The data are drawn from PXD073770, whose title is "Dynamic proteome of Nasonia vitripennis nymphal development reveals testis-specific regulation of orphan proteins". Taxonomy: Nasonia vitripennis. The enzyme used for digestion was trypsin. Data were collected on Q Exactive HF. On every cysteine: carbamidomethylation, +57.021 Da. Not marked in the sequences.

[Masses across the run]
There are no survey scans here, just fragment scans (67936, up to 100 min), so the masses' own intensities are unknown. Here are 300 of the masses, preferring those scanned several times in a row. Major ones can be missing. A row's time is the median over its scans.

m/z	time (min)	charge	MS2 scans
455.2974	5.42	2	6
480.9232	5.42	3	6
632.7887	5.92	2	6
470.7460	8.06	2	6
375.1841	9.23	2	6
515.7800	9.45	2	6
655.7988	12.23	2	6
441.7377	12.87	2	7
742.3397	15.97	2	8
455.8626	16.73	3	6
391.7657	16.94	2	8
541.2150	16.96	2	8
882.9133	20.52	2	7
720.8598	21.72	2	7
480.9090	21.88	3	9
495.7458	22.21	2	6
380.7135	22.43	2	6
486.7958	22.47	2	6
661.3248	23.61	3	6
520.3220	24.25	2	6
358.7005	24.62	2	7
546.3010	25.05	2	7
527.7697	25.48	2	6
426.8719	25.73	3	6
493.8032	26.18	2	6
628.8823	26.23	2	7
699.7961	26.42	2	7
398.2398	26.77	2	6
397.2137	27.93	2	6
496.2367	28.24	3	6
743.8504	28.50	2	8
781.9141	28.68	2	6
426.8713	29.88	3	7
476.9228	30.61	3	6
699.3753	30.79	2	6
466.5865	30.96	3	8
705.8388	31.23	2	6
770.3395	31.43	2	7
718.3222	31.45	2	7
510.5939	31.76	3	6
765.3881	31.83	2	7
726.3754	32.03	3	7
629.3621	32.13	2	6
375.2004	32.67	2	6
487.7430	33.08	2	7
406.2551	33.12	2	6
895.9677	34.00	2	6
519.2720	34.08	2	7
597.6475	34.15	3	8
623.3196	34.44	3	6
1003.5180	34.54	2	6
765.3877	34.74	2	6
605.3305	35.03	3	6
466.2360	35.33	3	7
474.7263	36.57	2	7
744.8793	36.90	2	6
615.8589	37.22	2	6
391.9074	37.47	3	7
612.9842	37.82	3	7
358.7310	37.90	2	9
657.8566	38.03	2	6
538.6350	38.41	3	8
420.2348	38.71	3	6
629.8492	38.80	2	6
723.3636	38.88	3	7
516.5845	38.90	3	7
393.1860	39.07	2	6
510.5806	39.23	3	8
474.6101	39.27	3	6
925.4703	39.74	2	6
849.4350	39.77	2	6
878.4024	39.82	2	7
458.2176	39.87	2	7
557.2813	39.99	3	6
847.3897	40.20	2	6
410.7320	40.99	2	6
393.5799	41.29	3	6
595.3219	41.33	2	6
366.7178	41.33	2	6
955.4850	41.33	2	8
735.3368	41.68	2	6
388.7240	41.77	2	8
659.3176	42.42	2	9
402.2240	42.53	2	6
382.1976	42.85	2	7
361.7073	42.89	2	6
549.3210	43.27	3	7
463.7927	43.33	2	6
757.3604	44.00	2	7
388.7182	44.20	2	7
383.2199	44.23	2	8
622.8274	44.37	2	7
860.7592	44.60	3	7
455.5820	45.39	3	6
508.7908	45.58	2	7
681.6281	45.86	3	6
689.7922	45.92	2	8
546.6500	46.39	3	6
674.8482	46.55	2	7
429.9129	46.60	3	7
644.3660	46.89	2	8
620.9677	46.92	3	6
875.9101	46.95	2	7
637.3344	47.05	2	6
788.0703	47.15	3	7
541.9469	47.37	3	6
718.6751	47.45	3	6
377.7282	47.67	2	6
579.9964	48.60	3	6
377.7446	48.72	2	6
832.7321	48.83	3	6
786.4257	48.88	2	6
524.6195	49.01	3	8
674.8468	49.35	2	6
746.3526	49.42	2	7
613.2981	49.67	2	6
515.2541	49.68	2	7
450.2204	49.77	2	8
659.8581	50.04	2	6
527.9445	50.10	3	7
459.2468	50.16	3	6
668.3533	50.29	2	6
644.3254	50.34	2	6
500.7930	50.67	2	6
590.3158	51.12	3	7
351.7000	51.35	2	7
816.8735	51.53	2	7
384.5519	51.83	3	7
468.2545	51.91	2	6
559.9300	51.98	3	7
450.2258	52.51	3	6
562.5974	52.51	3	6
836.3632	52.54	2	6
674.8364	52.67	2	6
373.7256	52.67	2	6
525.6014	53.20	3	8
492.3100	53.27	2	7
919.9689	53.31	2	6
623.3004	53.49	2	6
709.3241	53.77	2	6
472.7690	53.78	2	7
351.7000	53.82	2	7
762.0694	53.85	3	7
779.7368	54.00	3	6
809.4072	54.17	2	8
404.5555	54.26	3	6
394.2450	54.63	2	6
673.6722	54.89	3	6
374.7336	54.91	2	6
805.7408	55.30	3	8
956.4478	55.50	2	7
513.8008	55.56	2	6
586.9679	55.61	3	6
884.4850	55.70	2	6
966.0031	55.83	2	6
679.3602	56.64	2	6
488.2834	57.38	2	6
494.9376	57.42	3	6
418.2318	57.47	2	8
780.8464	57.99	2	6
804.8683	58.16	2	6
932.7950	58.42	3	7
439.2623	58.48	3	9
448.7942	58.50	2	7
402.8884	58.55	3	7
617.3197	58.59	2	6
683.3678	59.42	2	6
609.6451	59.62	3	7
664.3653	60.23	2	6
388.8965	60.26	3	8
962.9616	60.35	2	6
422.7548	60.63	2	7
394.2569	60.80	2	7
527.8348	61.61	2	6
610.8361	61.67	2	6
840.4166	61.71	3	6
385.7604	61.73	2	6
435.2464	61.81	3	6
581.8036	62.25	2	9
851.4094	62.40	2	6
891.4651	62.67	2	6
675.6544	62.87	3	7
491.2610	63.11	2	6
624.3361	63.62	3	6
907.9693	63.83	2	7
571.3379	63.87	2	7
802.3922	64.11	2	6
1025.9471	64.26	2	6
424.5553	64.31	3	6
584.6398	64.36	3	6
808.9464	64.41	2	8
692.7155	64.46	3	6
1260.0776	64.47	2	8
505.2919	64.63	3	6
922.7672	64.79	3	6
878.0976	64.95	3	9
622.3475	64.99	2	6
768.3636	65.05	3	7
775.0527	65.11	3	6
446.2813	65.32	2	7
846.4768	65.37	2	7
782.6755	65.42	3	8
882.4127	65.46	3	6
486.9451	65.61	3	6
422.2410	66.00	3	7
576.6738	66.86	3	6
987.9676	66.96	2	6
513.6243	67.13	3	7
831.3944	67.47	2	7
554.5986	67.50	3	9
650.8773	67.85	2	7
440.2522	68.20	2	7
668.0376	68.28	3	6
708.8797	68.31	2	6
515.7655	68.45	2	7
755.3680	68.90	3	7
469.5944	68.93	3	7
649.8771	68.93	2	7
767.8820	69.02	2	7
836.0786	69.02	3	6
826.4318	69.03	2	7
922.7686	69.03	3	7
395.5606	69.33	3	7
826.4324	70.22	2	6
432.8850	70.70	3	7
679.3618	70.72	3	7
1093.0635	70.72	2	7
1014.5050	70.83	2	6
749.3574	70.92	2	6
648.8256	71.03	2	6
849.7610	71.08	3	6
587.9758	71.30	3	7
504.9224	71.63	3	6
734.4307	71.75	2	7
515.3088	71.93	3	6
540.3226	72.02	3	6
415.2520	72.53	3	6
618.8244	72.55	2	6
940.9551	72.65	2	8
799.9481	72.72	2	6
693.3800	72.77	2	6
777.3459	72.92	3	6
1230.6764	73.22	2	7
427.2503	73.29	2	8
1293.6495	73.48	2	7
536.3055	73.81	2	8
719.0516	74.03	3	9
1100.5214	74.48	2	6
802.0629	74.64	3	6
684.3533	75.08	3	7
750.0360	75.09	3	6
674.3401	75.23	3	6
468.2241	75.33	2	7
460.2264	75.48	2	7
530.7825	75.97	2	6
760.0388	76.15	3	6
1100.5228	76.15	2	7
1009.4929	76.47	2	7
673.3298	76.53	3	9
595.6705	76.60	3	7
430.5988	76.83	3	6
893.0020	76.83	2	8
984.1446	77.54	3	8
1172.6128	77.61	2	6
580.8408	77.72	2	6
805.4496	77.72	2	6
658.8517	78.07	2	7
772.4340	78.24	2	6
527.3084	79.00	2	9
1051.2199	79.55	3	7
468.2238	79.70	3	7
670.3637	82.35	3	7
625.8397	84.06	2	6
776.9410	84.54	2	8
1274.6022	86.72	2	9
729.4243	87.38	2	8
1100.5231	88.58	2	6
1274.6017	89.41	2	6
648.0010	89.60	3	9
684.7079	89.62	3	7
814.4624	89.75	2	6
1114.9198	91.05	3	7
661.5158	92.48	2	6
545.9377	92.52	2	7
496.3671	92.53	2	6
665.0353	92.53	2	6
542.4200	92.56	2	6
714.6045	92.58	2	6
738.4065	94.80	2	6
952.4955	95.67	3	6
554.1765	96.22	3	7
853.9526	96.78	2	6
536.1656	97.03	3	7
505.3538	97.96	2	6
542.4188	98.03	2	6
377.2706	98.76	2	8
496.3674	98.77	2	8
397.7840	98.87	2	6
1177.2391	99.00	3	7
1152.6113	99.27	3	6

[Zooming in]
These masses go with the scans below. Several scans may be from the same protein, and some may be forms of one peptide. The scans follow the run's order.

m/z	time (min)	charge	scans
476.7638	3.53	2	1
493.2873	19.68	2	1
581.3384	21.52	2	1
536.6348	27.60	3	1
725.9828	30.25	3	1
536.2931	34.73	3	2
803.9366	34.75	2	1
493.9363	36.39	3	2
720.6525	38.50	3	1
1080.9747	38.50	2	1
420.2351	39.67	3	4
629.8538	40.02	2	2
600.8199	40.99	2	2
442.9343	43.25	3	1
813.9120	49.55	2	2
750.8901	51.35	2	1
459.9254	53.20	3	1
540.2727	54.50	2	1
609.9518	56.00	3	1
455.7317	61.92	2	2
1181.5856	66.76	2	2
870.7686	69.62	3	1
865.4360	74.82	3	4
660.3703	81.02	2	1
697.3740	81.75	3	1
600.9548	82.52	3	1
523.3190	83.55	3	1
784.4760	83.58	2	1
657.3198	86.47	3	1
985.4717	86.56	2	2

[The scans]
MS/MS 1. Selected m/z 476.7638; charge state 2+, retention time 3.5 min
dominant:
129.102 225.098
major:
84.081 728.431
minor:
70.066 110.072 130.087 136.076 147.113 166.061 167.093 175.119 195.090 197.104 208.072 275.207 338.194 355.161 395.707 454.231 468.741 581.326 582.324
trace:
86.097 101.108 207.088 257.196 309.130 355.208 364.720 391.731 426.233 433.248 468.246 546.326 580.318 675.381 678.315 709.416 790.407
Best candidate: SHPEQVKK - near certain
Fragment matches: 147.113 (y1+), 275.207 (y2+), 728.431 (y6+), 364.720 (y6++), 433.248 (y7++), 225.098 (b2+), 678.315 (b6+), 129.102 (y1-H2O+), 130.087 (y1-NH3+), 257.196 (y2-H2O+), 207.088 (b2-H2O+), 197.104 (a2+), 468.246 (precursor-NH3++), 355.161 (internal PEQ), 454.231 (internal PEQV), 582.324 (internal PEQVK), 70.066 (imm(P)), 84.081 (imm(K-NH3)), 101.108 (imm(K)), 110.072 (imm(H))

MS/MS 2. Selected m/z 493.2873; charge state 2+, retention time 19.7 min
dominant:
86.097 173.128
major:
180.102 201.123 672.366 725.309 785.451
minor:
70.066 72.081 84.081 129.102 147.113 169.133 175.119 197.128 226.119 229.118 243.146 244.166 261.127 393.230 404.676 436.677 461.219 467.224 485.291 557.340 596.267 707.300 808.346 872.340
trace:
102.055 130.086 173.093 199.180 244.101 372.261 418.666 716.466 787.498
Best candidate: SLIDANKPK - near certain
Fragment matches: 147.113 (y1+), 244.166 (y2+), 372.261 (y3+), 557.340 (y5+), 672.366 (y6+), 785.451 (y7+), 393.230 (y7++), 201.123 (b2+), 129.102 (y1-H2O+), 130.086 (y1-NH3+), 173.128 (a2+), 229.118 (internal ID), 243.146 (internal NK), 70.066 (imm(P)), 84.081 (imm(K-NH3)), 86.097 (imm(L/I))
Probable second peptide in the scan: LM(ox)EEYER (2+), giving 175.119 (y1+), 261.127 (b2+), 467.224 (y3+), 596.267 (y4+), 725.309 (y5+), 872.340 (y6+)

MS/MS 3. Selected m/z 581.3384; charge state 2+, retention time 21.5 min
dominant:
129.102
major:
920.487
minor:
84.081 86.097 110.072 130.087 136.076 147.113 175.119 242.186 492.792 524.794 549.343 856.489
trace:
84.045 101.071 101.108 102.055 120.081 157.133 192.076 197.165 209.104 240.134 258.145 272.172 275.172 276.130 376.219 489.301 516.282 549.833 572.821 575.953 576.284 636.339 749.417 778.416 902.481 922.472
Best candidate: IKGNIM(ox)LTQK - near certain
Fragment matches: 147.113 (y1+), 275.172 (y2+), 376.219 (y3+), 489.301 (y4+), 636.339 (y5+), 749.417 (y6+), 920.487 (y8+), 524.794 (y9++), 242.186 (b2+), 129.102 (y1-H2O+), 130.087 (y1-NH3+), 258.145 (y2-NH3+), 856.489 (y8-CH4SO+), 902.481 (y8-H2O+), 492.792 (y9-CH4SO++), 516.282 (y9-NH3++), 572.821 (precursor-NH3++), 84.045 (imm(Q-NH3)), 84.081 (imm(K-NH3)), 86.097 (imm(L/I)), 101.071 (imm(Q)), 101.108 (imm(K))

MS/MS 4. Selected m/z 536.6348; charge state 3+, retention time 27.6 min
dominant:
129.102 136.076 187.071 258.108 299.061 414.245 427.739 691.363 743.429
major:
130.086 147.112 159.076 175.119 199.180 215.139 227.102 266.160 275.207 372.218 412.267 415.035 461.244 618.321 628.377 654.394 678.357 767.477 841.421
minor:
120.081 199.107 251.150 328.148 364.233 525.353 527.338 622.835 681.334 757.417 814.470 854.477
Best candidate: ILHGEQYLEIHKK - near certain
Fragment matches: 147.112 (y1+), 275.207 (y2+), 412.267 (y3+), 525.353 (y4+), 654.394 (y5+), 767.477 (y6+), 622.835 (y10++), 691.363 (y11++), 461.244 (y11+++), 364.233 (b3+), 678.357 (b6+), 841.421 (b7+), 129.102 (y1-H2O+), 130.086 (y1-NH3+), 199.180 (a2+), 136.076 (imm(Y))

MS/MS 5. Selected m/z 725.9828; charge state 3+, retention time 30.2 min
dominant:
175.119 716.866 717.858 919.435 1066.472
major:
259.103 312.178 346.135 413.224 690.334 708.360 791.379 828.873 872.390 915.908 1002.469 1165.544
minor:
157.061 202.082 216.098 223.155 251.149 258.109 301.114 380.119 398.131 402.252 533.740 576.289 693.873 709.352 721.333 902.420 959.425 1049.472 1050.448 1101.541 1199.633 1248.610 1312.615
Best candidate: SGNSSSSQEFVM(ox)QTNYTHR - near certain
Fragment matches: 175.119 (y1+), 312.178 (y2+), 413.224 (y3+), 576.289 (y4+), 690.334 (y5+), 791.379 (y6+), 919.435 (y7+), 1066.472 (y8+), 533.740 (y8++), 1165.544 (y9+), 1312.615 (y10+), 721.333 (y11++), 828.873 (y13++), 872.390 (y14++), 915.908 (y15++), 959.425 (y16++), 259.103 (b3+), 346.135 (b4+), 902.420 (y7-NH3+), 1002.469 (y8-CH4SO+), 1101.541 (y9-CH4SO+), 1248.610 (y10-CH4SO+), 202.082 (internal NS), 216.098 (internal SQ), 258.109 (internal QE)

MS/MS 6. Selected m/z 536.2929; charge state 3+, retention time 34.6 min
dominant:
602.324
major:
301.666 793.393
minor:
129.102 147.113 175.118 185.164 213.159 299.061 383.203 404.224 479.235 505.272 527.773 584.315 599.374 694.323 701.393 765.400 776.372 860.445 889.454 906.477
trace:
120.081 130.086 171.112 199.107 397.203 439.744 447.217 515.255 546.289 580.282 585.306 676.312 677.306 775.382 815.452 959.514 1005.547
Best candidate: NNIHTNVIVPTAASR - near certain
Fragment matches: 175.118 (y1+), 404.224 (y4+), 505.272 (y5+), 602.324 (y6+), 301.666 (y6++), 701.393 (y7+), 479.235 (b4+), 580.282 (b5+), 694.323 (b6+), 793.393 (b7+), 397.203 (b7++), 906.477 (b8+), 1005.547 (b9+), 584.315 (y6-H2O+), 676.312 (b6-H2O+), 775.382 (b7-H2O+), 776.372 (b7-NH3+), 889.454 (b8-NH3+), 765.400 (a7+), 171.112 (internal PT-CO), 199.107 (internal PT)
Probable second peptide in the scan: IVSNLVNDAK (2+), giving 147.113 (y1+), 213.159 (b2+), 447.217 (y4+), 546.289 (y5+), 860.445 (y8+), 959.514 (y9+)

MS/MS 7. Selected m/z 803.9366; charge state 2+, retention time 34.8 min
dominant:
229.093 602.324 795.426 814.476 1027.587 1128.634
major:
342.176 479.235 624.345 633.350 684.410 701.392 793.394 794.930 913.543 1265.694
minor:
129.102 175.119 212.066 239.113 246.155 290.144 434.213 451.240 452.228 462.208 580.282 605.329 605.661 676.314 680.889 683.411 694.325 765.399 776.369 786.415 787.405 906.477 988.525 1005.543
The same neutral mass as scan 6, in a different charge state and at about the same time. The peaks in common include scan 6's b5+, b6+, b7+, b8+, b9+, y1+, y6+ and y7+.
Best candidate: NNIHTNVIVPTAASR - near certain
Fragment matches: 175.119 (y1+), 602.324 (y6+), 701.392 (y7+), 814.476 (y8+), 913.543 (y9+), 1027.587 (y10+), 1128.634 (y11+), 1265.694 (y12+), 633.350 (y12++), 229.093 (b2+), 342.176 (b3+), 479.235 (b4+), 580.282 (b5+), 694.325 (b6+), 793.394 (b7+), 906.477 (b8+), 1005.543 (b9+), 624.345 (y12-H2O++), 680.889 (y13-H2O++), 212.066 (b2-NH3+), 462.208 (b4-NH3+), 676.314 (b6-H2O+), 776.369 (b7-NH3+), 988.525 (b9-NH3+), 451.240 (a4+), 765.399 (a7+), 794.930 (precursor-H2O++), 795.426 (precursor-NH3++), 239.113 (internal HT)

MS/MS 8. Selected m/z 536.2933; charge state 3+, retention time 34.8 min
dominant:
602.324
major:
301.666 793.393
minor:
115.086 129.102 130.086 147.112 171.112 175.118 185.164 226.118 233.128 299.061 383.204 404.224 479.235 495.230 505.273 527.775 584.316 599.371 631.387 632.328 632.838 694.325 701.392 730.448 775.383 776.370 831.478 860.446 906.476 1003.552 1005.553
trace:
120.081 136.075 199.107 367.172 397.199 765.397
Same neutral mass as scan 7, at another charge and at about the same time. Shared peaks include that scan's b4+, b6+, b7+, b8+, b9+, y1+, y6+ and y7+.
Best candidate: NNIHTNVIVPTAASR - near certain
Fragment matches: 175.118 (y1+), 404.224 (y4+), 505.273 (y5+), 602.324 (y6+), 301.666 (y6++), 701.392 (y7+), 479.235 (b4+), 694.325 (b6+), 793.393 (b7+), 397.199 (b7++), 906.476 (b8+), 1005.553 (b9+), 584.316 (y6-H2O+), 775.383 (b7-H2O+), 776.370 (b7-NH3+), 765.397 (a7+), 171.112 (internal PT-CO), 199.107 (internal PT)

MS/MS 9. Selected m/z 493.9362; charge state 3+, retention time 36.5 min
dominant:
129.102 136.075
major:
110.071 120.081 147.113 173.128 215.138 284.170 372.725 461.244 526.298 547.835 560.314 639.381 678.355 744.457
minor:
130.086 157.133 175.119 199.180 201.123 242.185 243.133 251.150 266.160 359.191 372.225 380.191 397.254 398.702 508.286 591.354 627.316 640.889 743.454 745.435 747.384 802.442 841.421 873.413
Relative to scan 4, the neutral mass is about 128.10 Da lighter. Shared peaks include that scan's b6+, b7+ and y1+. Moved by the same mass, divided by the ion's charge: that scan's y3+ to 284.170 (y2+ here), y4+ to 397.254 (y3+ here), y5+ to 526.298 (y4+ here), y6+ to 639.381 (y5+ here), y11++ to 627.316 (y10++ here).
Best candidate: ILHGEQYLEIHK - near certain
Fragment matches: 147.113 (y1+), 284.170 (y2+), 397.254 (y3+), 526.298 (y4+), 639.381 (y5+), 802.442 (y6+), 627.316 (y10++), 678.355 (b6+), 841.421 (b7+), 129.102 (y1-H2O+), 130.086 (y1-NH3+), 266.160 (y2-H2O+), 508.286 (y4-H2O+), 199.180 (a2+), 380.191 (internal EIH), 110.071 (imm(H)), 136.075 (imm(Y))

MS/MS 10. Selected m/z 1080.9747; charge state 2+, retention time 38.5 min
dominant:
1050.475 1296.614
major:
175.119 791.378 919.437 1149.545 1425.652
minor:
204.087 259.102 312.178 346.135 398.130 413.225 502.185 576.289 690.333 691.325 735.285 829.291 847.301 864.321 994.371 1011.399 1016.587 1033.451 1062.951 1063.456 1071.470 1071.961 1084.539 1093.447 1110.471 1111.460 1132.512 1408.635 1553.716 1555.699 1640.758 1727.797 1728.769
Best candidate: SGNSSSSQEFVMQTNYTHR at M+1 - near certain
Fragment matches: 175.119 (y1+), 312.178 (y2+), 413.225 (y3+), 576.289 (y4+), 690.333 (y5+), 791.378 (y6+), 919.437 (y7+), 1050.475 (y8+), 1149.545 (y9+), 1296.614 (y10+), 1425.652 (y11+), 1553.716 (y12+), 1640.758 (y13+), 259.102 (b3+), 346.135 (b4+), 735.285 (b8+), 1011.399 (b10+), 1110.471 (b11+), 1033.451 (y8-NH3+), 1132.512 (y9-NH3+), 1408.635 (y11-NH3+), 502.185 (b6-H2O+), 847.301 (b9-NH3+), 994.371 (b10-NH3+), 1093.447 (b11-NH3+), 1071.470 (precursor-H2O++), 1071.961 (precursor-NH3++)

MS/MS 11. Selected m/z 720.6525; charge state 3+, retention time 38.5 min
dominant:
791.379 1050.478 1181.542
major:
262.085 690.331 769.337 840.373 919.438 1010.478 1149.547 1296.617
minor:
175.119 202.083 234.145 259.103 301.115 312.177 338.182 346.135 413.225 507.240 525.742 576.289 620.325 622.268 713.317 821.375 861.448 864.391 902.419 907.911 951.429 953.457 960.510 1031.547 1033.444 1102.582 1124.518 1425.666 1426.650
Compared with scan 5, this peptide measures about 15.99 Da lighter. Recurring here: scan 5's b4+, y1+, y2+, y3+, y4+, y5+, y6+ and y7+. Moved by the same mass, divided by the ion's charge: scan 5's y8+ to 1050.478, y8++ to 525.742, y9+ to 1149.547, y10+ to 1296.617, y14++ to 864.391.
Best candidate: SGNSSSSQEFVMQTNYTHR - near certain
Fragment matches: 175.119 (y1+), 312.177 (y2+), 413.225 (y3+), 576.289 (y4+), 690.331 (y5+), 791.379 (y6+), 919.438 (y7+), 1050.478 (y8+), 525.742 (y8++), 1149.547 (y9+), 1296.617 (y10+), 1425.666 (y11+), 864.391 (y14++), 907.911 (y15++), 951.429 (y16++), 259.103 (b3+), 346.135 (b4+), 902.419 (y7-NH3+), 1033.444 (y8-NH3+), 202.083 (internal NS)
Probable second peptide in the scan: SLHAAVETLTNQR (2+), giving 338.182 (b3+), 960.510 (y8+), 1031.547 (y9+), 1102.582 (y10+)

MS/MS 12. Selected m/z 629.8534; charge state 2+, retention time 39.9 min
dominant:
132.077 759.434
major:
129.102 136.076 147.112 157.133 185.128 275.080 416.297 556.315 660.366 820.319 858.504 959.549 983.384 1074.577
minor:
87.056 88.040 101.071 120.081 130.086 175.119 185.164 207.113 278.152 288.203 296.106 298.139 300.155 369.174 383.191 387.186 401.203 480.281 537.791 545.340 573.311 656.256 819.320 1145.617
Best candidate: IADTVVDEIRK - near certain
Fragment matches: 147.112 (y1+), 416.297 (y3+), 545.340 (y4+), 660.366 (y5+), 759.434 (y6+), 858.504 (y7+), 959.549 (y8+), 480.281 (y8++), 1074.577 (y9+), 537.791 (y9++), 1145.617 (y10+), 573.311 (y10++), 185.128 (b2+), 300.155 (b3+), 401.203 (b4+), 129.102 (y1-H2O+), 130.086 (y1-NH3+), 383.191 (b4-H2O+), 157.133 (a2+), 387.186 (internal ADTV), 88.040 (imm(D))

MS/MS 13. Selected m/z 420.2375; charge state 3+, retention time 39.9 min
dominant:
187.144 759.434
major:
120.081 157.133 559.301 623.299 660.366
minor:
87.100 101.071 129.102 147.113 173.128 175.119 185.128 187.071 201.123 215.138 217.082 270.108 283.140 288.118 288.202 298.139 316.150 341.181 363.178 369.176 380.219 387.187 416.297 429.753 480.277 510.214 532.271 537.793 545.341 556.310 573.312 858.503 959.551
The same neutral mass as scan 12, in a different charge state and at about the same time. Shared peaks include that scan's y4+, y5+, y6+, y7+, y8+, y8++, y9++ and y10++.
Best candidate: IADTVVDEIRK - near certain
Fragment matches: 147.113 (y1+), 416.297 (y3+), 545.341 (y4+), 660.366 (y5+), 759.434 (y6+), 380.219 (y6++), 858.503 (y7+), 429.753 (y7++), 959.551 (y8+), 480.277 (y8++), 537.793 (y9++), 573.312 (y10++), 185.128 (b2+), 129.102 (y1-H2O+), 157.133 (a2+), 173.128 (internal TV-CO), 187.071 (internal AD), 201.123 (internal TV), 217.082 (internal DT), 270.108 (internal ADT-H2O), 288.118 (internal ADT), 298.139 (internal DTV-H2O), 316.150 (internal DTV), 387.187 (internal ADTV)

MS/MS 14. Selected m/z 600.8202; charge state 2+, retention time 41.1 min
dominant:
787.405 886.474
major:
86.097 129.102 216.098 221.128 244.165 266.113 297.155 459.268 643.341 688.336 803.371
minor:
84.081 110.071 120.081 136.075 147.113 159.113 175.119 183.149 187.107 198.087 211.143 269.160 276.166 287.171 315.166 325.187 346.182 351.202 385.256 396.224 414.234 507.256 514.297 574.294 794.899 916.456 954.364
Best candidate: GASVVVNDLGGGR - near certain
Fragment matches: 175.119 (y1+), 346.182 (y4+), 459.268 (y5+), 574.294 (y6+), 688.336 (y7+), 787.405 (y8+), 886.474 (y9+), 216.098 (b3+), 315.166 (b4+), 414.234 (b5+), 198.087 (b3-H2O+), 297.155 (b4-H2O+), 396.224 (b5-H2O+), 287.171 (a4+), 159.113 (internal SV-CO), 187.107 (internal SV), 86.097 (imm(L/I))

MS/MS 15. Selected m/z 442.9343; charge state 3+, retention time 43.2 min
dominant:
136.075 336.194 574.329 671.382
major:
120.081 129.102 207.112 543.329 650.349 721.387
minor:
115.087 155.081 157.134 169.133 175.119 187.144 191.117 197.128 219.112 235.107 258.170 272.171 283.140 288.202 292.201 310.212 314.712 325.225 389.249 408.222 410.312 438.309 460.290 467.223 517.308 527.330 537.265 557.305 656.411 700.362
Best candidate: FAKPVLPGQTLR - near certain
Fragment matches: 175.119 (y1+), 288.202 (y2+), 389.249 (y3+), 517.308 (y4+), 574.329 (y5+), 671.382 (y6+), 336.194 (y6++), 219.112 (b2+), 543.329 (b5+), 272.171 (b5++), 656.411 (b6+), 557.305 (y5-NH3+), 191.117 (a2+), 155.081 (internal PG), 169.133 (internal PV-CO), 197.128 (internal PV), 283.140 (internal PGQ), 310.212 (internal PVL), 325.225 (internal KPV), 438.309 (internal KPVL), 120.081 (imm(F))

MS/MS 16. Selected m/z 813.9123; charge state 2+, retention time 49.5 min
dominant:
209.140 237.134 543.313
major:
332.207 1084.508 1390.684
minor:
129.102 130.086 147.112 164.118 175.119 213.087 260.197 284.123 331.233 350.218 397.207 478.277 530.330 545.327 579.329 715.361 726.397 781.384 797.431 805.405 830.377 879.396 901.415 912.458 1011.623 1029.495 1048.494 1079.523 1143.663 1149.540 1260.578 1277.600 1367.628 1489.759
Best candidate: HVLQTFADGDPDALK - near certain
Fragment matches: 147.112 (y1+), 260.197 (y2+), 331.233 (y3+), 543.313 (y5+), 715.361 (y7+), 1048.494 (y10+), 1149.540 (y11+), 1277.600 (y12+), 1390.684 (y13+), 1489.759 (y14+), 237.134 (b2+), 350.218 (b3+), 478.277 (b4+), 579.329 (b5+), 726.397 (b6+), 797.431 (b7+), 912.458 (b8+), 1084.508 (b10+), 1367.628 (b13+), 129.102 (y1-H2O+), 130.086 (y1-NH3+), 1260.578 (y12-NH3+), 332.207 (b3-H2O+), 209.140 (a2+), 213.087 (internal DP), 284.123 (internal PDA), 397.207 (internal PDAL)

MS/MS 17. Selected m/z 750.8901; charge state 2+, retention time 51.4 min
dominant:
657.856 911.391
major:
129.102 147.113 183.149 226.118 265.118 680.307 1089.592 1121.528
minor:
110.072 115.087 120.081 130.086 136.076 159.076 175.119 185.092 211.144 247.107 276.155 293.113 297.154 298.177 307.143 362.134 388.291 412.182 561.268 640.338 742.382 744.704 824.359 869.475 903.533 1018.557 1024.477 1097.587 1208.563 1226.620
Best candidate: GEPQADWTLDLKK - near certain
Fragment matches: 147.113 (y1+), 388.291 (y3+), 903.533 (y7+), 1018.557 (y8+), 1089.592 (y9+), 657.856 (y11++), 412.182 (b4+), 129.102 (y1-H2O+), 130.086 (y1-NH3+), 1208.563 (b11-H2O+), 159.076 (a2+), 297.154 (internal PQA)
Probable second peptide in the scan: EYSPISGSPEFCK (2+), giving 293.113 (b2+), 307.143 (y2+), 680.307 (y5+), 824.359 (y7+), 911.391 (y8+), 1024.477 (y9+), 1121.528 (y10+)

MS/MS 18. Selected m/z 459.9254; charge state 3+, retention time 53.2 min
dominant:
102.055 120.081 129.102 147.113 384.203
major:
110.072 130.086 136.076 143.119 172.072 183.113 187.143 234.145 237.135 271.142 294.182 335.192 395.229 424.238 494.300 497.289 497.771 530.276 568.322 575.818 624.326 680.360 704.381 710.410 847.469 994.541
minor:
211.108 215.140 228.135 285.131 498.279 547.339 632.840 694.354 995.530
Best candidate: INGVFHYIVTSK - very likely
Fragment matches: 147.113 (y1+), 234.145 (y2+), 335.192 (y3+), 547.339 (y5+), 710.410 (y6+), 847.469 (y7+), 424.238 (y7++), 994.541 (y8+), 497.771 (y8++), 575.818 (y10++), 632.840 (y11++), 228.135 (b2+), 129.102 (y1-H2O+), 130.086 (y1-NH3+), 624.326 (y11-NH3++), 211.108 (b2-NH3+), 172.072 (internal NG), 271.142 (internal NGV), 110.072 (imm(H)), 120.081 (imm(F)), 136.076 (imm(Y))
Probable second peptide in the scan: VHFIAEGEVTFK (3+), giving 237.135 (b2+), 294.182 (y2+), 384.203 (b3+), 395.229 (y3+), 494.300 (y4+), 497.289 (b4+), 568.322 (b5+), 680.360 (y6+)

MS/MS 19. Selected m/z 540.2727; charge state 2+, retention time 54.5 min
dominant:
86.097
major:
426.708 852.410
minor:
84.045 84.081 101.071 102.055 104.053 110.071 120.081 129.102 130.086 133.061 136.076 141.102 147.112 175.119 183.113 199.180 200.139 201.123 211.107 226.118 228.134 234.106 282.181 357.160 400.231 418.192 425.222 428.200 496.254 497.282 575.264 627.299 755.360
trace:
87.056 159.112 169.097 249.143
Best candidate: LNPQMAFMK - near certain
Fragment matches: 147.112 (y1+), 425.222 (y3+), 496.254 (y4+), 627.299 (y5+), 755.360 (y6+), 852.410 (y7+), 426.708 (y7++), 228.134 (b2+), 129.102 (y1-H2O+), 130.086 (y1-NH3+), 418.192 (y7-NH3++), 211.107 (b2-NH3+), 200.139 (a2+), 226.118 (internal PQ), 357.160 (internal PQM), 575.264 (internal PQMAF), 84.045 (imm(Q-NH3)), 84.081 (imm(K-NH3)), 86.097 (imm(L/I)), 87.056 (imm(N)), 101.071 (imm(Q)), 104.053 (imm(M)), 120.081 (imm(F))

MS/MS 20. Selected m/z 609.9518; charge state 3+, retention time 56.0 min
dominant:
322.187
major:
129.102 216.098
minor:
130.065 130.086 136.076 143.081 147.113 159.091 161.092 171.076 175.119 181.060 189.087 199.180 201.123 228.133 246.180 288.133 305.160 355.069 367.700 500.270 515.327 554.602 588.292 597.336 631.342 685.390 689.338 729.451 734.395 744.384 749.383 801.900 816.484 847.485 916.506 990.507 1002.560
Best candidate: M(ox)SDTDWDLIHDVHVK at M+1 - very likely
Fragment matches: 147.113 (y1+), 246.180 (y2+), 597.336 (y5+), 734.395 (y6+), 367.700 (y6++), 847.485 (y7+), 631.342 (y10++), 129.102 (y1-H2O+), 130.086 (y1-NH3+), 171.076 (b2-CH4SO+), 159.091 (imm(W))

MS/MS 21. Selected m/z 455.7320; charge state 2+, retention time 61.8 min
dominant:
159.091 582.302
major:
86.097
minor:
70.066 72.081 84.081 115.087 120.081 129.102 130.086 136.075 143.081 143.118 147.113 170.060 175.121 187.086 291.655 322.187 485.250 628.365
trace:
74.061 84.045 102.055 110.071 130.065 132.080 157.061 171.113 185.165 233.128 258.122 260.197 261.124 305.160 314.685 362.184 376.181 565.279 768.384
Best candidate: AAWPYFR - near certain
Fragment matches: 175.121 (y1+), 322.187 (y2+), 485.250 (y3+), 582.302 (y4+), 291.655 (y4++), 768.384 (y5+), 143.081 (b2+), 305.160 (y2-NH3+), 565.279 (y4-NH3+), 376.181 (y5-NH3++), 115.087 (a2+), 233.128 (internal PY-CO), 258.122 (internal AW), 261.124 (internal PY), 70.066 (imm(P)), 120.081 (imm(F)), 136.075 (imm(Y)), 159.091 (imm(W))

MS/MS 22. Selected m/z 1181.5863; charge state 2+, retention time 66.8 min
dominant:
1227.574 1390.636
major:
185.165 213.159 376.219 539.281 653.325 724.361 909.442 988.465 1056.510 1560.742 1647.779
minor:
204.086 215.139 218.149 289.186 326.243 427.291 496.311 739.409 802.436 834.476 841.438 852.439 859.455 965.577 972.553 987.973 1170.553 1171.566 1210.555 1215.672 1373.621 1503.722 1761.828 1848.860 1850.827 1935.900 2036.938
Best candidate: VILTSSNSGLYGNFGQANYSAAK - near certain
Fragment matches: 218.149 (y2+), 289.186 (y3+), 376.219 (y4+), 539.281 (y5+), 653.325 (y6+), 724.361 (y7+), 909.442 (y9+), 1056.510 (y10+), 1170.553 (y11+), 1227.574 (y12+), 1390.636 (y13+), 1503.722 (y14+), 1560.742 (y15+), 1647.779 (y16+), 1761.828 (y17+), 1848.860 (y18+), 2036.938 (y20+), 213.159 (b2+), 326.243 (b3+), 427.291 (b4+), 802.436 (b8+), 859.455 (b9+), 1210.555 (y12-NH3+), 1373.621 (y13-NH3+), 496.311 (b5-H2O+), 841.438 (b9-H2O+), 185.165 (a2+), 215.139 (internal LT), 1171.566 (y11+ 13C)

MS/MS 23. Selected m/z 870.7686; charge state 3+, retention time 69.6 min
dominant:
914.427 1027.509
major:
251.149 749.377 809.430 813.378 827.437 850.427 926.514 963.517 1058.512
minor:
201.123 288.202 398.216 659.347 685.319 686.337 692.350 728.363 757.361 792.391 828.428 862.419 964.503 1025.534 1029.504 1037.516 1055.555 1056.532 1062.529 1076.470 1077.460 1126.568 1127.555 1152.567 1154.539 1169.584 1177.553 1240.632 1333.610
Best candidate: IHFQTTVVENNSNVITGAYM(ox)DLK - near certain
Fragment matches: 685.319 (y5+), 813.378 (y7+), 914.427 (y8+), 1027.509 (y9+), 1126.568 (y10+), 1240.632 (y11+), 251.149 (b2+), 398.216 (b3+), 728.363 (b6+), 827.437 (b7+), 926.514 (b8+), 1055.555 (b9+), 1169.584 (b10+), 792.391 (b14++), 749.377 (y7-CH4SO+), 850.427 (y8-CH4SO+), 963.517 (y9-CH4SO+), 809.430 (b7-H2O+), 1152.567 (b10-NH3+), 201.123 (internal TV)

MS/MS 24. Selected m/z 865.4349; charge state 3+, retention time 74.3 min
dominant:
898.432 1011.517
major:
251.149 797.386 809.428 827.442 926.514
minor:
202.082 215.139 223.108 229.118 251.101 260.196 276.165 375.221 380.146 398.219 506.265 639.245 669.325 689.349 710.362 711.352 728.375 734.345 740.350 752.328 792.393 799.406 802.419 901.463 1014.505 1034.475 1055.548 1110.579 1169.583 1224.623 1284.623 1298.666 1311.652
Against scan 23, this peptide measures about 16.00 Da lighter. Shared peaks include that scan's b2+, b3+, b6+, b7+, b8+, b9+, b10+ and b14++. Shifted by that mass: scan 23's y5+ to 669.325, y7+ to 797.386, y8+ to 898.432, y9+ to 1011.517, y10+ to 1110.579.
Best candidate: IHFQTTVVENNSNVITGAYMDLK - near certain
Fragment matches: 260.196 (y2+), 375.221 (y3+), 506.265 (y4+), 669.325 (y5+), 740.350 (y6+), 797.386 (y7+), 898.432 (y8+), 1011.517 (y9+), 1110.579 (y10+), 1224.623 (y11+), 1311.652 (y12+), 251.149 (b2+), 398.219 (b3+), 728.375 (b6+), 827.442 (b7+), 926.514 (b8+), 1055.548 (b9+), 1169.583 (b10+), 792.393 (b14++), 710.362 (b6-H2O+), 711.352 (b6-NH3+), 809.428 (b7-H2O+), 734.345 (b13-NH3++), 202.082 (internal NS), 215.139 (internal IT), 229.118 (internal VE)

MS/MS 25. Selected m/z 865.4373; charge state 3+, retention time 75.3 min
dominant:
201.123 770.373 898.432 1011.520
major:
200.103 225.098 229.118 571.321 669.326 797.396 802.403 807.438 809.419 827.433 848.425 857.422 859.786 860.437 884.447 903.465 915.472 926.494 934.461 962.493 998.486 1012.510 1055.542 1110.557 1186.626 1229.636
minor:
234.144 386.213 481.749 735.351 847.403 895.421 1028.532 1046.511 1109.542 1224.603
Same precursor as scan 24. Shared peaks include scan 24's b7+, b8+, b9+, y5+, y7+, y8+ and y9+.
Best candidate: IHFQTTVVENNSNVITGAYMDLK - very likely
Fragment matches: 669.326 (y5+), 797.396 (y7+), 898.432 (y8+), 1011.520 (y9+), 770.373 (y14++), 884.447 (y16++), 827.433 (b7+), 926.494 (b8+), 1055.542 (b9+), 1110.557 (b20++), 1224.603 (b22++), 809.419 (b7-H2O+)

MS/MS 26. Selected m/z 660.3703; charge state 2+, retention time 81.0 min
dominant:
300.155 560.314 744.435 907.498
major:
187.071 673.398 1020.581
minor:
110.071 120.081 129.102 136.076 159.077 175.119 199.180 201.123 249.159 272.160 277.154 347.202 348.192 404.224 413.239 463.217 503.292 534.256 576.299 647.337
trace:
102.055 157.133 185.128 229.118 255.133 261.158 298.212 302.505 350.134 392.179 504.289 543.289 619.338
Best candidate: DAILYALGVGATR - near certain
Fragment matches: 175.119 (y1+), 347.202 (y3+), 404.224 (y4+), 503.292 (y5+), 560.314 (y6+), 673.398 (y7+), 744.435 (y8+), 907.498 (y9+), 1020.581 (y10+), 187.071 (b2+), 300.155 (b3+), 413.239 (b4+), 576.299 (b5+), 647.337 (b6+), 543.289 (y6-NH3+), 159.077 (a2+), 272.160 (a3+), 157.133 (internal AI-CO), 185.128 (internal AI), 249.159 (internal LY-CO), 277.154 (internal LY), 298.212 (internal AIL), 348.192 (internal LYA), 136.076 (imm(Y))

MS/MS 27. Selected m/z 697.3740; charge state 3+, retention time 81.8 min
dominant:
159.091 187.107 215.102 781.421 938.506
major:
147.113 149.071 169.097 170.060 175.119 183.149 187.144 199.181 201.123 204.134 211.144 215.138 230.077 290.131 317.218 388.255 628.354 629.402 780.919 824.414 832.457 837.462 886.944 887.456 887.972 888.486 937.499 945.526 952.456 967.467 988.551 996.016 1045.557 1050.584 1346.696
Best candidate: VDTTLTIDDKDMIQLALGK - near certain
Fragment matches: 147.113 (y1+), 204.134 (y2+), 317.218 (y3+), 388.255 (y4+), 629.402 (y6+), 988.551 (y9+), 1346.696 (y12+), 780.919 (y14++), 837.462 (y15++), 887.972 (y16++), 938.506 (y17++), 996.016 (y18++), 215.102 (b2+), 887.456 (b16++), 187.107 (a2+), 1045.557 (precursor++), 187.144 (internal TL-CO), 215.138 (internal TL), 781.421 (y14++ 13C)

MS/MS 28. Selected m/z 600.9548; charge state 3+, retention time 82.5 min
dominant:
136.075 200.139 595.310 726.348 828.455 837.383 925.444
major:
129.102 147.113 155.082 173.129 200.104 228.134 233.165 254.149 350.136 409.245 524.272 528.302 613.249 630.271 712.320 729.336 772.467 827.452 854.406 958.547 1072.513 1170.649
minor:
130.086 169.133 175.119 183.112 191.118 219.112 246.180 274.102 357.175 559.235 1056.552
Best candidate: NLESDAVFAQMADYVK - near certain
Fragment matches: 147.113 (y1+), 246.180 (y2+), 409.245 (y3+), 524.272 (y4+), 595.310 (y5+), 726.348 (y6+), 854.406 (y7+), 925.444 (y8+), 1072.513 (y9+), 228.134 (b2+), 357.175 (b3+), 559.235 (b5+), 630.271 (b6+), 729.336 (b7+), 129.102 (y1-H2O+), 130.086 (y1-NH3+), 837.383 (y7-NH3+), 613.249 (b6-NH3+), 712.320 (b7-NH3+), 200.139 (a2+), 191.118 (internal FA-CO), 200.104 (internal AQ), 219.112 (internal FA), 274.102 (internal SDA), 350.136 (internal ADY), 136.075 (imm(Y))

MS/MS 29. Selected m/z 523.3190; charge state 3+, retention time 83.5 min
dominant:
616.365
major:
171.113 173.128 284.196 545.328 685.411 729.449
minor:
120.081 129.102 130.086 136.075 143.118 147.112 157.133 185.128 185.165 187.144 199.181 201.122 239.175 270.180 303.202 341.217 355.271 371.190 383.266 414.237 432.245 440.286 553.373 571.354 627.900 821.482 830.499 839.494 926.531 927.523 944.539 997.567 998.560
Best candidate: LGLVGLANTLAIEGVK - near certain
Fragment matches: 147.112 (y1+), 303.202 (y3+), 432.245 (y4+), 545.328 (y5+), 616.365 (y6+), 729.449 (y7+), 830.499 (y8+), 944.539 (y9+), 171.113 (b2+), 284.196 (b3+), 383.266 (b4+), 440.286 (b5+), 553.373 (b6+), 839.494 (b9+), 129.102 (y1-H2O+), 130.086 (y1-NH3+), 414.237 (y4-H2O+), 926.531 (y9-H2O+), 997.567 (y10-H2O+), 821.482 (b9-H2O+), 143.118 (a2+), 355.271 (a4+), 157.133 (internal LA-CO), 185.128 (internal LA), 270.180 (internal GLV), 341.217 (internal VGLA), 371.190 (internal AIEG)

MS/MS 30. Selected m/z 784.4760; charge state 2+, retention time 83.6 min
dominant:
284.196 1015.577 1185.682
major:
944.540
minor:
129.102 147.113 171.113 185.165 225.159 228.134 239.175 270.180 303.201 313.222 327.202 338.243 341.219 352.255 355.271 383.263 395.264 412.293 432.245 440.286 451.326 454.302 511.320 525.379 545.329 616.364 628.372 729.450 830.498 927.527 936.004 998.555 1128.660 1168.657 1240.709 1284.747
The same neutral mass as scan 29, at another charge and at about the same time. The peaks in common include that scan's y1+, y3+, y4+, y5+, y6+, y7+, y8+ and y9+.
Best candidate: LGLVGLANTLAIEGVK - near certain
Fragment matches: 147.113 (y1+), 303.201 (y3+), 432.245 (y4+), 545.329 (y5+), 616.364 (y6+), 729.450 (y7+), 830.498 (y8+), 944.540 (y9+), 1015.577 (y10+), 1128.660 (y11+), 1185.682 (y12+), 1284.747 (y13+), 171.113 (b2+), 284.196 (b3+), 383.263 (b4+), 440.286 (b5+), 129.102 (y1-H2O+), 998.555 (y10-NH3+), 1168.657 (y12-NH3+), 355.271 (a4+), 412.293 (a5+), 270.180 (internal GLV), 327.202 (internal GLVG), 341.219 (internal VGLA)

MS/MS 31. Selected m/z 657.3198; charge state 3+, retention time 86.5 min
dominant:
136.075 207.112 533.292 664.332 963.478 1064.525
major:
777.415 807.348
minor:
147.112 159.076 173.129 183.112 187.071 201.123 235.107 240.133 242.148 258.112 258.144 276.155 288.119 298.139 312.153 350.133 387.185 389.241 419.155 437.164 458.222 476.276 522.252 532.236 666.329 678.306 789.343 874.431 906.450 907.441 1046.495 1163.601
Best candidate: AYDSIQEVTGEIMGSLEK - near certain
Fragment matches: 147.112 (y1+), 276.155 (y2+), 389.241 (y3+), 476.276 (y4+), 533.292 (y5+), 664.332 (y6+), 777.415 (y7+), 906.450 (y8+), 963.478 (y9+), 1064.525 (y10+), 1163.601 (y11+), 235.107 (b2+), 350.133 (b3+), 437.164 (b4+), 678.306 (b6+), 807.348 (b7+), 258.144 (y2-H2O+), 419.155 (b4-H2O+), 532.236 (b5-H2O+), 789.343 (b7-H2O+), 207.112 (a2+), 159.076 (internal TG), 173.129 (internal SI-CO), 183.112 (internal SI-H2O), 187.071 (internal GE), 201.123 (internal SI), 242.148 (internal IQ), 288.119 (internal TGE), 387.185 (internal EVTG), 458.222 (internal SIQE), 136.075 (imm(Y))

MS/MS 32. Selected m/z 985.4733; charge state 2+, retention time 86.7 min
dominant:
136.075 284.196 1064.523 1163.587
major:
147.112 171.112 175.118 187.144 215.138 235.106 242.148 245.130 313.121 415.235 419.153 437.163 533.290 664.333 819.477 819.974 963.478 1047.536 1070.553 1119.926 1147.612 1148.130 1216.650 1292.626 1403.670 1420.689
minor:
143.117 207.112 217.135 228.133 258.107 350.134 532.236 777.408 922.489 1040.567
Same neutral mass as scan 31, at another charge and at about the same time. The peaks in common include that scan's b4+, y1+, y5+, y6+, y7+, y9+, y10+ and y11+.
Best candidate: AYDSIQEVTGEIMGSLEK - near certain
Fragment matches: 147.112 (y1+), 533.290 (y5+), 664.333 (y6+), 777.408 (y7+), 963.478 (y9+), 1064.523 (y10+), 1163.587 (y11+), 1292.626 (y12+), 1420.689 (y13+), 235.106 (b2+), 350.134 (b3+), 437.163 (b4+), 1403.670 (y13-NH3+), 419.153 (b4-H2O+), 532.236 (b5-H2O+), 207.112 (a2+), 217.135 (internal IM-CO), 242.148 (internal IQ), 245.130 (internal IM), 258.107 (internal QE), 136.075 (imm(Y))

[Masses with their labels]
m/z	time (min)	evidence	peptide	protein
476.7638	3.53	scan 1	SHPEQVKK	Peroxisomal multifunctional enzyme type 2 (A0A7M7G8S9)
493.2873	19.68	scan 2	SLIDANKPK	Peroxisomal multifunctional enzyme type 2 (A0A7M7G8S9)
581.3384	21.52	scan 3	IKGNIM(ox)LTQK	Peroxisomal multifunctional enzyme type 2 (A0A7M7G8S9)
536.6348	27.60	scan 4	ILHGEQYLEIHKK	Peroxisomal multifunctional enzyme type 2 (A0A7M7G8S9)
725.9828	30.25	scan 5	SGNSSSSQEFVM(ox)QTNYTHR	Peroxisomal multifunctional enzyme type 2 (A0A7M7G8S9)
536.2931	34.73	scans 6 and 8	NNIHTNVIVPTAASR	Peroxisomal multifunctional enzyme type 2 (A0A7M7G8S9)
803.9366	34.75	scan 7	NNIHTNVIVPTAASR	Peroxisomal multifunctional enzyme type 2 (A0A7M7G8S9)
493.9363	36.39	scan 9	ILHGEQYLEIHK	Peroxisomal multifunctional enzyme type 2 (A0A7M7G8S9)
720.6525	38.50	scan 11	SGNSSSSQEFVMQTNYTHR	Peroxisomal multifunctional enzyme type 2 (A0A7M7G8S9)
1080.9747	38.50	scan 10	SGNSSSSQEFVMQTNYTHR at M+1	Peroxisomal multifunctional enzyme type 2 (A0A7M7G8S9)
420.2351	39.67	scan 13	IADTVVDEIRK	Peroxisomal multifunctional enzyme type 2 (A0A7M7G8S9)
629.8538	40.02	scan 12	IADTVVDEIRK	Peroxisomal multifunctional enzyme type 2 (A0A7M7G8S9)
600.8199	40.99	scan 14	GASVVVNDLGGGR	Peroxisomal multifunctional enzyme type 2 (A0A7M7G8S9)
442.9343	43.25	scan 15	FAKPVLPGQTLR	Peroxisomal multifunctional enzyme type 2 (A0A7M7G8S9)
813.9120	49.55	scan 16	HVLQTFADGDPDALK	Peroxisomal multifunctional enzyme type 2 (A0A7M7G8S9)
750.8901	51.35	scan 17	GEPQADWTLDLKK	Peroxisomal multifunctional enzyme type 2 (A0A7M7G8S9)
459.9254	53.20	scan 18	INGVFHYIVTSK	Peroxisomal multifunctional enzyme type 2 (A0A7M7G8S9)
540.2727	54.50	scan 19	LNPQMAFMK	Peroxisomal multifunctional enzyme type 2 (A0A7M7G8S9)
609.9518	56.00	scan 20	M(ox)SDTDWDLIHDVHVK at M+1	Peroxisomal multifunctional enzyme type 2 (A0A7M7G8S9)
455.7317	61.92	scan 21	AAWPYFR	Peroxisomal multifunctional enzyme type 2 (A0A7M7G8S9)
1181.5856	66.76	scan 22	VILTSSNSGLYGNFGQANYSAAK	Peroxisomal multifunctional enzyme type 2 (A0A7M7G8S9)
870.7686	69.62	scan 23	IHFQTTVVENNSNVITGAYM(ox)DLK	Peroxisomal multifunctional enzyme type 2 (A0A7M7G8S9)
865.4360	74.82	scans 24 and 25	IHFQTTVVENNSNVITGAYMDLK	Peroxisomal multifunctional enzyme type 2 (A0A7M7G8S9)
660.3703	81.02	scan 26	DAILYALGVGATR	Peroxisomal multifunctional enzyme type 2 (A0A7M7G8S9)
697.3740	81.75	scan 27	VDTTLTIDDKDMIQLALGK	Peroxisomal multifunctional enzyme type 2 (A0A7M7G8S9)
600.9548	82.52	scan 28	NLESDAVFAQMADYVK	Peroxisomal multifunctional enzyme type 2 (A0A7M7G8S9)
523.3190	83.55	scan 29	LGLVGLANTLAIEGVK	Peroxisomal multifunctional enzyme type 2 (A0A7M7G8S9)
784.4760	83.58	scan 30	LGLVGLANTLAIEGVK	Peroxisomal multifunctional enzyme type 2 (A0A7M7G8S9)
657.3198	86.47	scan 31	AYDSIQEVTGEIMGSLEK	Peroxisomal multifunctional enzyme type 2 (A0A7M7G8S9)
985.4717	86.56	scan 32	AYDSIQEVTGEIMGSLEK	Peroxisomal multifunctional enzyme type 2 (A0A7M7G8S9)

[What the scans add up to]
- Scans 1, 2, 3, 4, 5, 6, 7, 8, 9, 10, 11, 12, 13, 14, 15, 16, 17, 18, 19, 20, 21, 22, 23, 24, 25, 26, 27, 28, 29, 30, 31 and 32: 23 peptides of Peroxisomal multifunctional enzyme type 2 (100123018, A0A7M7G8S9). These scans cover residues 34-46, 55-65, 112-126, 134-140, 147-200, 286-303, 306-337, 388-400, 529-543, 549-560, 570-592, 609-657, 669-696, 701-710 and 713-721 of its 722 residues.